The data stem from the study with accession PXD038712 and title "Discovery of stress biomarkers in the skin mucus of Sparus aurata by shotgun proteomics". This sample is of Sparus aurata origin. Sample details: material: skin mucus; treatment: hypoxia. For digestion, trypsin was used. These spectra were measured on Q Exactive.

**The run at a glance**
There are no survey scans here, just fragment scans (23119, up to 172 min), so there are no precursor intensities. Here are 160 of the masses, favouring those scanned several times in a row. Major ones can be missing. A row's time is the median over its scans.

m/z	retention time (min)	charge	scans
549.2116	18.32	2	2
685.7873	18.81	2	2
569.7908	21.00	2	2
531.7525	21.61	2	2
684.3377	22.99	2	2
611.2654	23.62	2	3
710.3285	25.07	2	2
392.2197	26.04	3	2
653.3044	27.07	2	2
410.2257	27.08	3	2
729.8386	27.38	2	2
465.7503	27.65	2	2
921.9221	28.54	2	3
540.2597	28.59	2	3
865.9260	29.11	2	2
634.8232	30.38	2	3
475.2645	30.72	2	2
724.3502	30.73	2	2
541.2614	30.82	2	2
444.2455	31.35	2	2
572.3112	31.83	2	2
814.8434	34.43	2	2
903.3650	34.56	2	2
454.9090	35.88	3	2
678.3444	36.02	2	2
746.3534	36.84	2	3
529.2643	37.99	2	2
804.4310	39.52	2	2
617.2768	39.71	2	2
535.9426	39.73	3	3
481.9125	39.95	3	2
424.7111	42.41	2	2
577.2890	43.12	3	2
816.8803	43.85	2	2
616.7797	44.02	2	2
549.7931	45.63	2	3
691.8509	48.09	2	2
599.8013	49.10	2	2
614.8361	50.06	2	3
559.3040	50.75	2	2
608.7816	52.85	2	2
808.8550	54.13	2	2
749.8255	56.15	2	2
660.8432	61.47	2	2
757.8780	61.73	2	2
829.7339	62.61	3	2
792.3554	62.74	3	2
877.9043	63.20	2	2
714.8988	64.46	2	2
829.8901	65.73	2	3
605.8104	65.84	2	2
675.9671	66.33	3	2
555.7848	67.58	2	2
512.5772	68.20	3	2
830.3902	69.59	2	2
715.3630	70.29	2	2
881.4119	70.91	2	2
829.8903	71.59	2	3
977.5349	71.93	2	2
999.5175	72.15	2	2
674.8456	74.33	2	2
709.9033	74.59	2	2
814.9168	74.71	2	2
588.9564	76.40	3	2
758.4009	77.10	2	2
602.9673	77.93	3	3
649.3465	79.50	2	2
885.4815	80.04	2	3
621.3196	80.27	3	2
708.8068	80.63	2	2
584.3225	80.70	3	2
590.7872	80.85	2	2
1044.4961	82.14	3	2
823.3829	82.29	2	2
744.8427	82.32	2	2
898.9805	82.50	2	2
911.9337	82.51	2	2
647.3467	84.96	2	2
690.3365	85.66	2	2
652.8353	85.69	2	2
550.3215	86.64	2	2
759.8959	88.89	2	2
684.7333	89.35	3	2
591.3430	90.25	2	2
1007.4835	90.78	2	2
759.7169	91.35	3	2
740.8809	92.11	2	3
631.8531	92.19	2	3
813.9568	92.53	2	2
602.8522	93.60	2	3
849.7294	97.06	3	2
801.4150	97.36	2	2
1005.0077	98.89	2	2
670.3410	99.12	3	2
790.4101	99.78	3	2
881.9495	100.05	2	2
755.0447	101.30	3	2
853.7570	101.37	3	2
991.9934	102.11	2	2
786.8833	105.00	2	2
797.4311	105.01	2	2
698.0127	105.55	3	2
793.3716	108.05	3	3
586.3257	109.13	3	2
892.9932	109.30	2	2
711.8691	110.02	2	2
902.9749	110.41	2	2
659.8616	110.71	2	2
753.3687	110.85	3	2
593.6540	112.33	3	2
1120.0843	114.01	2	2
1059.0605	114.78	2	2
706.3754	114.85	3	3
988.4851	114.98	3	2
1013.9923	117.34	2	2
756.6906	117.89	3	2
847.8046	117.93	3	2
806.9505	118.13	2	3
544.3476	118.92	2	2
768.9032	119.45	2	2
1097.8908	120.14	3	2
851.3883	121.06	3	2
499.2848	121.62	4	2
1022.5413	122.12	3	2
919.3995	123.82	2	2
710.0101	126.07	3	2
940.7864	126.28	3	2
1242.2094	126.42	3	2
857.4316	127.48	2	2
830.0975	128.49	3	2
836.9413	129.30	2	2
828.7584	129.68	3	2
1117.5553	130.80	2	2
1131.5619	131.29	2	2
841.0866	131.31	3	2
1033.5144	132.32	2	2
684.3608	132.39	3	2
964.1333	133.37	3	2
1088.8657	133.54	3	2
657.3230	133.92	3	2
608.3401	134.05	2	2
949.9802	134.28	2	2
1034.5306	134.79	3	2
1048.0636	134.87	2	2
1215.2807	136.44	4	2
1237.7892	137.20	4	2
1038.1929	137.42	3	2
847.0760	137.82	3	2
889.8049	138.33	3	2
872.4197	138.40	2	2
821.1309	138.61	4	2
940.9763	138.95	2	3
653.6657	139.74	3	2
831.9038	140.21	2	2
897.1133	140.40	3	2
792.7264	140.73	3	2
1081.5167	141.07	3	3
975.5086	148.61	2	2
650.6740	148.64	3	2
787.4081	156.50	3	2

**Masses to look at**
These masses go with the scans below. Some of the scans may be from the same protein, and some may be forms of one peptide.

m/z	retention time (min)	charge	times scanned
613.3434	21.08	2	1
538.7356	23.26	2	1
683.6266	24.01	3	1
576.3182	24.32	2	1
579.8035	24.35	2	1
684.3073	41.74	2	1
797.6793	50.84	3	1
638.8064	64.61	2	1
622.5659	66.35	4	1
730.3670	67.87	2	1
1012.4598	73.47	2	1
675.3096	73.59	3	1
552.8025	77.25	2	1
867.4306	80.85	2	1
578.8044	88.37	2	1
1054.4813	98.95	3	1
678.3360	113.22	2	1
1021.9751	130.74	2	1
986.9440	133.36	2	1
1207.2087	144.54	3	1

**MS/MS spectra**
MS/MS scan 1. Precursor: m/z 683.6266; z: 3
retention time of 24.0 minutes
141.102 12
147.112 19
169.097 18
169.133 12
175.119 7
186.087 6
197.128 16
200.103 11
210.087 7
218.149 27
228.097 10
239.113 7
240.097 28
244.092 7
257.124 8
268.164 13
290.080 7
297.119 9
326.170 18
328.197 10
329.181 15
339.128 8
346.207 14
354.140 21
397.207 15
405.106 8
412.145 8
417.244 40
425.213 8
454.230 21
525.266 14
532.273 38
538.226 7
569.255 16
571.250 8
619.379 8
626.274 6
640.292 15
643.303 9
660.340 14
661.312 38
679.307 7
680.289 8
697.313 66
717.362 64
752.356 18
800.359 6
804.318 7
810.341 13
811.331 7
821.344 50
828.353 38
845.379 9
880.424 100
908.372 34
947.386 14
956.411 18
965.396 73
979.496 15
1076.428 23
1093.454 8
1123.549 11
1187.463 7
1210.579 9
Annotated peaks: y1 (147.112) | y2 (218.149) | y3 (346.207) | y4 (417.244) | y5 (532.273) | y6 (661.312) | y7 (821.344) | y8 (908.372) | y9 (965.396) | y10 (1093.454) | b2 (169.097) | b3 (268.164) | b4 (397.207) | b5 (525.266) | b6 (640.292) | b7 (697.313) | b8 (828.353) | b9 (956.411) | y3-H2O (328.197) | y3-NH3 (329.181) | y6-H2O (643.303) | y7-NH3 (804.318) | y9-H2O (947.386) | y10-NH3 (1076.428) | y10-H2O++ (538.226) | b7-H2O (679.307) | b7-NH3 (680.289) | b8-H2O (810.341) | b8-NH3 (811.331) | a2 (141.102) | a8 (800.359) | internal-PV-CO (169.133) | internal-QG (186.087) | internal-PV (197.128) | internal-AQ (200.103) | internal-QD (244.092) | internal-QQ (257.124) | internal-C(cam)E (290.080) | internal-PVE (326.170) | internal-C(cam)ED (405.106) | internal-PVEQ (454.230) | internal-PVEQD (569.255) | internal-PVEQDG (626.274)
Ranked matches:
#1 APVEQDGMQQGSC(cam)EDAQAK	98%
From: Fetuin B (LOC115591718, A0A671VS13)

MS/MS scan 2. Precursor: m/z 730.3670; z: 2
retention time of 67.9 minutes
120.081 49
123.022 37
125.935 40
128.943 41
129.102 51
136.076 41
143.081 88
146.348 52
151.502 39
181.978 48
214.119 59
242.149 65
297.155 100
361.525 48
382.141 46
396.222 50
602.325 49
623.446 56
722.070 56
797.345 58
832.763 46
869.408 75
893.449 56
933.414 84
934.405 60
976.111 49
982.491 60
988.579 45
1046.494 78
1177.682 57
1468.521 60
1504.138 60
Annotated peaks: y7 (933.414) | y8 (1046.494) | b2 (143.081) | b3 (214.119) | y1-H2O (129.102) | b4-H2O (297.155) | b5-H2O (396.222) | immonium F (120.081) | immonium Y (136.076)
Ranked matches:
#1 AAATVLSNM(ox)FQYK	90%
From: Plakophilin 3a (PKP3, A0A671U3G5)

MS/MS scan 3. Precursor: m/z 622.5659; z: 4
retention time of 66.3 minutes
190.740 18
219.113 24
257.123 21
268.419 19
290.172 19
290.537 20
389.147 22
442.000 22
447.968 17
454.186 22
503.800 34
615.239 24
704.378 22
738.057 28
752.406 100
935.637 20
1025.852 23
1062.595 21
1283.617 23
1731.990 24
Annotated peaks: y9++ (503.800) | y14++ (752.406) | b3 (389.147) | b5 (615.239)
Ranked matches:
#1 LC(cam)DPELQQPSSPELTLRPGHGR	60%
#2 something else	40%
From: Coronin (CORO7, A0A671Y994), if the peptide is right

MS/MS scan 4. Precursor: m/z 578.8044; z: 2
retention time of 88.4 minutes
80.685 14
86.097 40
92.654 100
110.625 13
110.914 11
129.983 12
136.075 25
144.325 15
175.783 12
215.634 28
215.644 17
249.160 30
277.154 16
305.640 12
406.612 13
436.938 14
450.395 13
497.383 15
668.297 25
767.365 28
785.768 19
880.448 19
Annotated peaks: y6 (668.297) | y7 (767.365) | y8 (880.448) | b2 (277.154) | a2 (249.160) | immonium L/I (86.097) | immonium Y (136.075)
Ranked matches:
#1 YLLVSGFDSR	90%
From: Coronin (CORO7, A0A671Y994)

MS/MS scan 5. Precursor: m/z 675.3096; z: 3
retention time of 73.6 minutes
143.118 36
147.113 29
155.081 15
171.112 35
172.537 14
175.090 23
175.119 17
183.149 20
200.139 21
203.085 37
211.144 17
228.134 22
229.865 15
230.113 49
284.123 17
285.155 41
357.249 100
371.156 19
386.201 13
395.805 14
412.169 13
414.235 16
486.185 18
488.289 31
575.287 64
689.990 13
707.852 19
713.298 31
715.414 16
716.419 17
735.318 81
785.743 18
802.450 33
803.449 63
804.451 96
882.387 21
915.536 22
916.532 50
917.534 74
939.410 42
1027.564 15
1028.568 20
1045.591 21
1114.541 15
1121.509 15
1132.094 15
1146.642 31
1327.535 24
Annotated peaks: y1 (175.119) | y5 (575.287) | y6 (735.318) | y7 (882.387) | y8 (939.410) | y12 (1327.535) | b2 (171.112) | b3 (285.155) | a2 (143.118) | internal-PGE (284.123) | internal-PGES (371.156) | internal-PGESD (486.185)
Ranked matches:
#1 GLNLTTPGESDGFC(cam)ANSQR	90%
From: Coronin (CORO7, A0A671Y994)
Likely also present: MATQLSGAVMPIK (2+, m/z 673.86): y1 (147.113) | b2 (203.085) | y3 (357.249) | y4 (488.289) | y7 (715.414) | y8 (802.450) | y9 (915.536)

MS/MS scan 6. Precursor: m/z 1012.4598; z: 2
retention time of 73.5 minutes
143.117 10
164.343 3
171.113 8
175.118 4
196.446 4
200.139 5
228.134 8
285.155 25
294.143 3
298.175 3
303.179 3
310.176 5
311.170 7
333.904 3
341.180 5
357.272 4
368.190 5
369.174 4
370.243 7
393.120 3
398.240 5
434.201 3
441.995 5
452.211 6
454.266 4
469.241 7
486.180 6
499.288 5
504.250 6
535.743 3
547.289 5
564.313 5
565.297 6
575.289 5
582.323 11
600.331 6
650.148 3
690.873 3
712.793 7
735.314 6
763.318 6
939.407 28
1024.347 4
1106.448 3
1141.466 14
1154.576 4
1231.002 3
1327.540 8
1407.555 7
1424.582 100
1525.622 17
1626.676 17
The same neutral mass as scan 5, at another charge and at about the same time. Recurring here: that scan's b2, b3, y1, y5, y6, y8 and y12.
Annotated peaks: y1 (175.118) | y2 (303.179) | y4 (504.250) | y5 (575.289) | y6 (735.314) | y8 (939.407) | y10 (1141.466) | y12 (1327.540) | y13 (1424.582) | y13++ (712.793) | y14 (1525.622) | y14++ (763.318) | y15 (1626.676) | b2 (171.113) | b3 (285.155) | b4 (398.240) | b5 (499.288) | b6 (600.331) | y13-NH3 (1407.555) | b6-H2O (582.323) | a2 (143.117) | a4 (370.243) | internal-LN-CO (200.139) | internal-LN (228.134) | internal-PGESD (486.180)
Ranked matches:
#1 GLNLTTPGESDGFC(cam)ANSQR	99%
From: Coronin (CORO7, A0A671Y994)

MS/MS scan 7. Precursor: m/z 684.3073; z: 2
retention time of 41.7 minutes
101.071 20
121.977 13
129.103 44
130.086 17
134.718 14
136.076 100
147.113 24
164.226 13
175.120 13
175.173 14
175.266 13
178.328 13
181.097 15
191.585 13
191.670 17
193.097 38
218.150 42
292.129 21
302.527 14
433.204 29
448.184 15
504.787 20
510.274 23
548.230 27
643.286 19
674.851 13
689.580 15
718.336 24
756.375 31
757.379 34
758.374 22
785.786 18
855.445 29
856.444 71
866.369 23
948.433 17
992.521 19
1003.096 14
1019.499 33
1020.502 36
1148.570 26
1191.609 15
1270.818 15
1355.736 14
Annotated peaks: no assignments
Ranked matches: unidentified

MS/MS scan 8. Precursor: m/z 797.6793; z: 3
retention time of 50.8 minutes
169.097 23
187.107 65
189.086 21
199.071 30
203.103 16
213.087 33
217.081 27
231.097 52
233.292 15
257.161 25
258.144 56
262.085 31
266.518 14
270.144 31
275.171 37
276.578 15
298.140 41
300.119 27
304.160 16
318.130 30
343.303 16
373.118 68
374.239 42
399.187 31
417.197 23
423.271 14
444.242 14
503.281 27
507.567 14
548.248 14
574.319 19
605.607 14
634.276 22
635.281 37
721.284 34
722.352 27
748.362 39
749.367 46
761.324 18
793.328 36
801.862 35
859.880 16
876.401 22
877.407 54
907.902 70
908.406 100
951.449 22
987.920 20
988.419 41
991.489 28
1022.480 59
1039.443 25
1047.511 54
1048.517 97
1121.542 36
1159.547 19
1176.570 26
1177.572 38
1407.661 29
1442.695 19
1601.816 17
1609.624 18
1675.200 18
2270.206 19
Annotated peaks: y2 (275.171) | y3 (374.239) | y4 (503.281) | y5 (574.319) | y8 (951.449) | y9 (1022.480) | y10 (1121.542) | y13 (1442.695) | y14++ (801.862) | y16++ (907.902) | y17++ (987.920) | b2 (187.107) | b4 (417.197) | y2-H2O (257.161) | y2-NH3 (258.144) | b2-H2O (169.097) | b3-H2O (298.140) | b4-H2O (399.187) | internal-SET-H2O (300.119) | internal-SET (318.130) | internal-C(cam)PD (373.118) | y16++ isotope (908.406) | y17++ isotope (988.419)
Ranked matches:
#1 VSETC(cam)PDC(cam)PSHVAFDN(deam)AEVQK	95%
From: Fetuin B (LOC115591718, A0A671VS13)

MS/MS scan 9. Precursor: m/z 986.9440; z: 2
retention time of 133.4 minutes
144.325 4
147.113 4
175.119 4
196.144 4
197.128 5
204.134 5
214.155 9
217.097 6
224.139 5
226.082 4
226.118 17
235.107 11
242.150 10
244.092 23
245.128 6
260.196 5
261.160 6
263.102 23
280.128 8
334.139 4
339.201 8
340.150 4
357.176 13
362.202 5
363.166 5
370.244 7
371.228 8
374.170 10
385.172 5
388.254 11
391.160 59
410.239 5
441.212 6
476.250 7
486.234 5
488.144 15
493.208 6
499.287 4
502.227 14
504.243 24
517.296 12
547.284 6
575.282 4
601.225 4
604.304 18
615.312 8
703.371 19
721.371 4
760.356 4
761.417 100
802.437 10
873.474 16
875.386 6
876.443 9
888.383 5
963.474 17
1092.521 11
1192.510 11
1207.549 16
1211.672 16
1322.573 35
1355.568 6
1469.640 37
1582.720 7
Annotated peaks: y1 (147.113) | y2 (260.196) | y3 (388.254) | y4 (517.296) | y6 (761.417) | y7 (876.443) | y8 (963.474) | y9 (1092.521) | y10 (1207.549) | y11 (1322.573) | y12 (1469.640) | y13 (1582.720) | b2 (263.102) | b3 (391.160) | b4 (504.243) | y3-H2O (370.244) | y3-NH3 (371.228) | y4-H2O (499.287) | b4-H2O (486.234) | a2 (235.107) | a3 (363.166) | a4 (476.250) | internal-QL-CO (214.155) | internal-QL (242.150) | internal-DQ (244.092) | internal-PF (245.128) | internal-LF (261.160) | internal-DQL (357.176) | internal-PFE (374.170) | internal-PFEQ (502.227) | internal-PFEQL (615.312)
Ranked matches:
#1 FDQLFDDESDPFEQLK	99%
From: SERPINE1 mRNA binding protein 1a (SERBP1, A0A671W122)

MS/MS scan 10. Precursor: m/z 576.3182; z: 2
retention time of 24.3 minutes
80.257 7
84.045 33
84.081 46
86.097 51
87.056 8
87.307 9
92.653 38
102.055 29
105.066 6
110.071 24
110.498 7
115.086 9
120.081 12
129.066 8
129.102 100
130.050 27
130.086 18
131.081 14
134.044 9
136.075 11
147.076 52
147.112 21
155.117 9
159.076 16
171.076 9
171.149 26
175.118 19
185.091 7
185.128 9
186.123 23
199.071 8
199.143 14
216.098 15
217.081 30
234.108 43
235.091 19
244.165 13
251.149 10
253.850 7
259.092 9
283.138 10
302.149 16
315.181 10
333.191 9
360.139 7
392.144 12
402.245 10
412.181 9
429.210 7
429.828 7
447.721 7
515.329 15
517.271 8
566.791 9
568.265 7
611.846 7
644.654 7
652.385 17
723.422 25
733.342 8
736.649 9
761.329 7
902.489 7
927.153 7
Annotated peaks: y1 (175.118) | y3 (402.245) | y4 (515.329) | y5 (652.385) | y6 (723.422) | b2 (159.076) | b3 (216.098) | b5 (429.210) | b5-NH3 (412.181) | a2 (131.081) | immonium Q-NH3 (84.045) | immonium L/I (86.097) | immonium N (87.056) | immonium H (110.071)
Ranked matches:
#1 SAGNVAHLVQR	99%
From: Osteoclast-stimulating factor 1 (CD2AP, A0A671TZT2)

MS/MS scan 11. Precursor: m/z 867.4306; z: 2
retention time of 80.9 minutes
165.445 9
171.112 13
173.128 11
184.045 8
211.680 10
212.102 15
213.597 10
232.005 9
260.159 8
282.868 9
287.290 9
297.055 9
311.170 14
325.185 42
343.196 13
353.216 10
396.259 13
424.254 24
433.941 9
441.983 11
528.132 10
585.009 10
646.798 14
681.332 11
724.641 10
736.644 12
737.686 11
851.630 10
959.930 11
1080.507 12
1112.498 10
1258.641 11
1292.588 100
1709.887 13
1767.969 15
Annotated peaks: y5 (681.332) | y9 (1080.507) | y11 (1292.588) | y11++ (646.798) | b2 (171.112) | b4 (343.196) | b4-H2O (325.185) | b5-H2O (424.254)
Ranked matches:
#1 LGATVPDQDGVC(cam)QFVK	90%
From: Dolichyl-diphosphooligosaccharide--protein glycosyltransferase subunit 2 (RPN2, A0A671Z421)

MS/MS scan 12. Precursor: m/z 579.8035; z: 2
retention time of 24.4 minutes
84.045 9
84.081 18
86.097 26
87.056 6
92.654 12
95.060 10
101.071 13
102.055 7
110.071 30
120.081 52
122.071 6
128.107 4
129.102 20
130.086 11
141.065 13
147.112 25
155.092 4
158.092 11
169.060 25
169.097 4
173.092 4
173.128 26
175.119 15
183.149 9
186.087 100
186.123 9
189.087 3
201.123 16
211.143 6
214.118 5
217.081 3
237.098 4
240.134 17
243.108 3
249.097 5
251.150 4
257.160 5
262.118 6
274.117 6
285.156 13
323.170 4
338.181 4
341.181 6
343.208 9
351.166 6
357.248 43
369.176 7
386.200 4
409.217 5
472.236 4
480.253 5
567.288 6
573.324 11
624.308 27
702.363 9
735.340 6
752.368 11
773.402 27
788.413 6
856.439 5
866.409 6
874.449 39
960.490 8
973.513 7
Annotated peaks: y1 (147.112) | y3 (357.248) | y5 (573.324) | y6 (702.363) | y7 (773.402) | y8 (874.449) | y9 (973.513) | b2 (186.087) | b3 (285.156) | b4 (386.200) | y1-H2O (129.102) | y1-NH3 (130.086) | y8-H2O (856.439) | b2-NH3 (169.060) | b4-NH3 (369.176) | a2 (158.092) | a3 (257.160) | internal-TA (173.092) | internal-VT-CO (173.128) | internal-PI-CO (183.149) | internal-NV-CO (186.123) | internal-ES-CO (189.087) | internal-VT (201.123) | internal-PI (211.143) | internal-NV (214.118) | internal-ES (217.081) | immonium E-H2O (84.045) | immonium K-NH3 (84.081) | immonium L/I (86.097) | immonium N (87.056) | immonium E (102.055)
Ranked matches:
#1 ANVTAESEPIK	99%
From: Coiled-coil and C2 domain-containing protein 1B (CC2D1A, A0A671TIV2)

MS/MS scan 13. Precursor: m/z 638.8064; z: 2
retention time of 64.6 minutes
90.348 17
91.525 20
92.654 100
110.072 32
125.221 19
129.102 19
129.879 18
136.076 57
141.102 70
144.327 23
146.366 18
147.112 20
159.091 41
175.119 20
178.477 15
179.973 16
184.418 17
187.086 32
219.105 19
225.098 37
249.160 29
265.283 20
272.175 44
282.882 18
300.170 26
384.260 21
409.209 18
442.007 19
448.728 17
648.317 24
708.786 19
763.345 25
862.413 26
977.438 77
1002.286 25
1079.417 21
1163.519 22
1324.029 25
Annotated peaks: y1 (147.112) | y6 (648.317) | y7 (763.345) | y8 (862.413) | y9 (977.438) | y10 (1163.519) | b2 (300.170) | y1-H2O (129.102) | a2 (272.175) | immonium W (159.091)
Ranked matches:
#1 LWDVDSGEEVK	99%
From: Coronin (CORO7, A0A671Y994)

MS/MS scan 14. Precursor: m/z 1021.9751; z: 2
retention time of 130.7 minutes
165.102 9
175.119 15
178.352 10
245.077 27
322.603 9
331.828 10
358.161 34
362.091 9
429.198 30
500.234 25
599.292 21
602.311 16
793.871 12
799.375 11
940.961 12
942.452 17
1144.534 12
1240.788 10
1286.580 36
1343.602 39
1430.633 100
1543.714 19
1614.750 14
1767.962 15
Annotated peaks: y1 (175.119) | y4 (599.292) | y6 (799.375) | y10 (1286.580) | y11 (1343.602) | y12 (1430.633) | y13 (1543.714) | y14 (1614.750) | b2 (245.077) | b3 (358.161) | b4 (429.198) | b5 (500.234)
Ranked matches:
#1 DELAAISGPNEFAEFYNR	99%
From: Splicing factor 3a, subunit 3 (SF3A3, A0A671W3R5)

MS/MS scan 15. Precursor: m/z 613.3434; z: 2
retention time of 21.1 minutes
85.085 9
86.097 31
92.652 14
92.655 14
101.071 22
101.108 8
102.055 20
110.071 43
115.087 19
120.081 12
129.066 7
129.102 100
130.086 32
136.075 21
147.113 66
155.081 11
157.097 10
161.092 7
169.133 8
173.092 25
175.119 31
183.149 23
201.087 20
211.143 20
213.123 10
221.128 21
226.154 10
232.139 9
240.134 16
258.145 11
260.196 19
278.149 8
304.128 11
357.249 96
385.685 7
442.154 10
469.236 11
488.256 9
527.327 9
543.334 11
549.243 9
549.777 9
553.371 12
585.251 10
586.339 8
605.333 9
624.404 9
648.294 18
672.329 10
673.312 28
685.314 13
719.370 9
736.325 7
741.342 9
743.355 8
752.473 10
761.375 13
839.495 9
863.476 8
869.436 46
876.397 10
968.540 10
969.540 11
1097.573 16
Annotated peaks: y1 (147.113) | y2 (260.196) | y3 (357.249) | y5 (553.371) | y6 (624.404) | y7 (752.473) | y8 (839.495) | y9 (968.540) | y10 (1097.573) | b2 (258.145) | b6 (673.312) | b7++ (385.685) | b8 (869.436) | y1-H2O (129.102) | y1-NH3 (130.086) | b2-H2O (240.134) | b5-NH3 (585.251) | a1 (101.108) | immonium L/I (86.097) | immonium Q (101.071) | immonium E (102.055) | y9 isotope (969.540)
Ranked matches:
#1 KEESQAPVPLK	99%
From: a variant or close relative of SERPINE1 mRNA binding protein 1a (SERBP1, A0A671W122)

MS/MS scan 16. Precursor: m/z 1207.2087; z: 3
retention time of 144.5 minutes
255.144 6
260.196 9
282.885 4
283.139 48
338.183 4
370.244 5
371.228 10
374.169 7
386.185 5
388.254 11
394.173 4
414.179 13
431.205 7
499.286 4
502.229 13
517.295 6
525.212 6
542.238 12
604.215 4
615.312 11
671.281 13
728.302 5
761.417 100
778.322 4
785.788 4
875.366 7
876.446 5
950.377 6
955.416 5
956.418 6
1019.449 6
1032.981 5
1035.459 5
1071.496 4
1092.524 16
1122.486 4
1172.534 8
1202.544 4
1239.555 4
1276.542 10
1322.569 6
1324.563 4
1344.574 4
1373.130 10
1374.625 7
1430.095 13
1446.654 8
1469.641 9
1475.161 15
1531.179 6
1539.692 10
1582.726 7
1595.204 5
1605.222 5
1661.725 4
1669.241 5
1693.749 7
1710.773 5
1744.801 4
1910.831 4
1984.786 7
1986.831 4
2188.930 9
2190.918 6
Relative to scan 9, the neutral mass is about 1646.73 Da heavier. The peaks in common include scan 9's y3, y4, y6, y7, y9, y11, y12 and y13.
Annotated peaks: y2 (260.196) | y3 (388.254) | y4 (517.295) | y6 (761.417) | y7 (876.446) | y9 (1092.524) | y11 (1322.569) | y12 (1469.641) | y13 (1582.726) | y14 (1710.773) | y19++ (1172.534) | y23++ (1373.130) | y24++ (1446.654) | y25++ (1475.161) | y26++ (1539.692) | y28++ (1669.241) | b3 (283.139) | b4 (414.179) | b5 (542.238) | b6 (671.281) | b7 (728.302) | b8 (875.366) | b12 (1276.542) | b17++ (955.416) | b18++ (1019.449) | b25++ (1430.095) | y3-H2O (370.244) | y3-NH3 (371.228) | y4-H2O (499.286) | y14-NH3 (1693.749) | y26-NH3++ (1531.179) | y27-NH3++ (1595.204) | b5-NH3 (525.212) | a3 (255.144) | a4 (386.185) | internal-PFE (374.169) | internal-PFEQ (502.229) | internal-PFEQL (615.312)
Ranked matches:
#1 PGQMQEGFGC(cam)AITNRFDQLFDDESDPFEQLK	99%
From: SERPINE1 mRNA binding protein 1a (SERBP1, A0A671W122)

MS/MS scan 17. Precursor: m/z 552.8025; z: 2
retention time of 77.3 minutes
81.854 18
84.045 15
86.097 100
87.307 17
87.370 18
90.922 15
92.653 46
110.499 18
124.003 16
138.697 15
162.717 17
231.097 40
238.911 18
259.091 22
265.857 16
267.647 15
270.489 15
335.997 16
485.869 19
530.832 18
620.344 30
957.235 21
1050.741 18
Annotated peaks: y6 (620.344) | b2 (259.091) | a2 (231.097) | immonium E-H2O (84.045) | immonium L/I (86.097)
Ranked matches:
#1 EELLTAMVAK	60%
#2 something else	40%
From: Coronin (CORO7, A0A671Y994), if the peptide is right

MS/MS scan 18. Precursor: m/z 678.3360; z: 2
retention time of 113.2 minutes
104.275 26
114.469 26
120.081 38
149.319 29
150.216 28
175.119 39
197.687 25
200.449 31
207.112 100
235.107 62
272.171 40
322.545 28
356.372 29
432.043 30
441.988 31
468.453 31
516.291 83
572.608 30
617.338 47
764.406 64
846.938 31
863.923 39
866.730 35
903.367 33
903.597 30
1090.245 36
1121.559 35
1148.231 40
Annotated peaks: y1 (175.119) | y4 (516.291) | y5 (617.338) | y6 (764.406) | y9 (1121.559) | b2 (235.107) | a2 (207.112) | immonium F (120.081)
Ranked matches:
#1 AYEIDFTPPFR	99%
From: Lysine--tRNA ligase (KARS1, A0A671XL88)

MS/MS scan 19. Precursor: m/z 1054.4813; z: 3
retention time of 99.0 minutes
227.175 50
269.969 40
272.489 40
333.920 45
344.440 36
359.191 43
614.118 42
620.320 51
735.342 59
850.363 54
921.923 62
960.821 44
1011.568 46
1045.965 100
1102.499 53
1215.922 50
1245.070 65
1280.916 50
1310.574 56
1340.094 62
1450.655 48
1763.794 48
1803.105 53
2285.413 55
Annotated peaks: y5 (620.320) | y6 (735.342) | y7 (850.363) | y12 (1450.655) | y16++ (921.923) | y22++ (1245.070) | y23++ (1310.574) | b2 (227.175)
Ranked matches:
#1 IIEEGMGQTISC(cam)PAHSC(cam)DILVDDNTVMR	90%
From: RBR-type E3 ubiquitin transferase (ARIH1, A0A671V684)

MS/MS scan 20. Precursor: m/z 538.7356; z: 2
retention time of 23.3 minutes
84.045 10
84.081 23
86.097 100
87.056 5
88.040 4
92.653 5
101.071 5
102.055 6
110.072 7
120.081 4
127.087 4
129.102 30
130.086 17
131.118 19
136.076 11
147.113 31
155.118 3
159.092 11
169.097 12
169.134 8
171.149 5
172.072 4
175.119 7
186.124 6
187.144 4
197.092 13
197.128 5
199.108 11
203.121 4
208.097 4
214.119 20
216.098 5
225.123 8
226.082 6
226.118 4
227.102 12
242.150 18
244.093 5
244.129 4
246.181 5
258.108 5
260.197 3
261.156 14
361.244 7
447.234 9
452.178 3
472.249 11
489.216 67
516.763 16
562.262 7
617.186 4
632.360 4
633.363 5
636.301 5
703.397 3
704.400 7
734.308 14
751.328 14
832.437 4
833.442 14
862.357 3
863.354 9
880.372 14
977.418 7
Annotated peaks: y1 (147.113) | y2 (261.156) | y3 (447.234) | y4 (562.262) | y6 (734.308) | y7 (863.354) | b2 (214.119) | y1-H2O (129.102) | y1-NH3 (130.086) | y2-NH3 (244.129) | b2-NH3 (197.092) | a2 (186.124) | immonium E-H2O (84.045) | immonium K-NH3 (84.081) | immonium N (87.056) | immonium D (88.040) | immonium E (102.055) | immonium W (159.092)
Ranked matches:
#1 VNEGDDWNK	99%
From: SERPINE1 mRNA binding protein 1a (SERBP1, A0A671W122)

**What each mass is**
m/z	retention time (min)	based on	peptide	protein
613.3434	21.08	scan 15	KEESQAPVPLK	a variant or close relative of SERBP1
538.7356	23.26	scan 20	VNEGDDWNK	SERBP1
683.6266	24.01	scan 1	APVEQDGMQQGSC(cam)EDAQAK	Fetuin B (A0A671VS13)
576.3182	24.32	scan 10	SAGNVAHLVQR	CD2AP
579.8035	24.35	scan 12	ANVTAESEPIK	CC2D1A
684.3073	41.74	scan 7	not assigned	-
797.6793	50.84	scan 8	VSETC(cam)PDC(cam)PSHVAFDN(deam)AEVQK	Fetuin B (A0A671VS13)
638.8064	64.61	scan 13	LWDVDSGEEVK	CORO7
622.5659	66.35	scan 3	LC(cam)DPELQQPSSPELTLRPGHGR (uncertain)	CORO7, if the peptide is right
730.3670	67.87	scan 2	AAATVLSNM(ox)FQYK	PKP3
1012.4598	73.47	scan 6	GLNLTTPGESDGFC(cam)ANSQR	CORO7
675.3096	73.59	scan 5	GLNLTTPGESDGFC(cam)ANSQR	CORO7
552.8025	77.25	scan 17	EELLTAMVAK (uncertain)	CORO7, if the peptide is right
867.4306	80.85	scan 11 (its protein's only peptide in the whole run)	LGATVPDQDGVC(cam)QFVK	RPN2 (rests on one peptide)
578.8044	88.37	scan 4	YLLVSGFDSR	CORO7
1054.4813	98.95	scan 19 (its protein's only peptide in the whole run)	IIEEGMGQTISC(cam)PAHSC(cam)DILVDDNTVMR	ARIH1 (rests on one peptide)
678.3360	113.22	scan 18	AYEIDFTPPFR	KARS1
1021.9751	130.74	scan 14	DELAAISGPNEFAEFYNR	SF3A3
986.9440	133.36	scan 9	FDQLFDDESDPFEQLK	SERBP1
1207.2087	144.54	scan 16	PGQMQEGFGC(cam)AITNRFDQLFDDESDPFEQLK	SERBP1

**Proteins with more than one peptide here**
- Scans 1 and 8: 2 peptides of Fetuin B (LOC115591718, A0A671VS13). These scans cover residues 104-122 and 228-248 of its 592 residues.
- Scans 4, 5, 6 and 13: 3 peptides of Coronin (CORO7, A0A671Y994). These scans cover residues 496-514, 625-635 and 699-708 of its 930 residues. Scans 3 and 17 may belong here too.
- Scans 9, 15, 16 and 20: 4 peptides of SERPINE1 mRNA binding protein 1a (SERBP1, A0A671W122) or of its close relatives.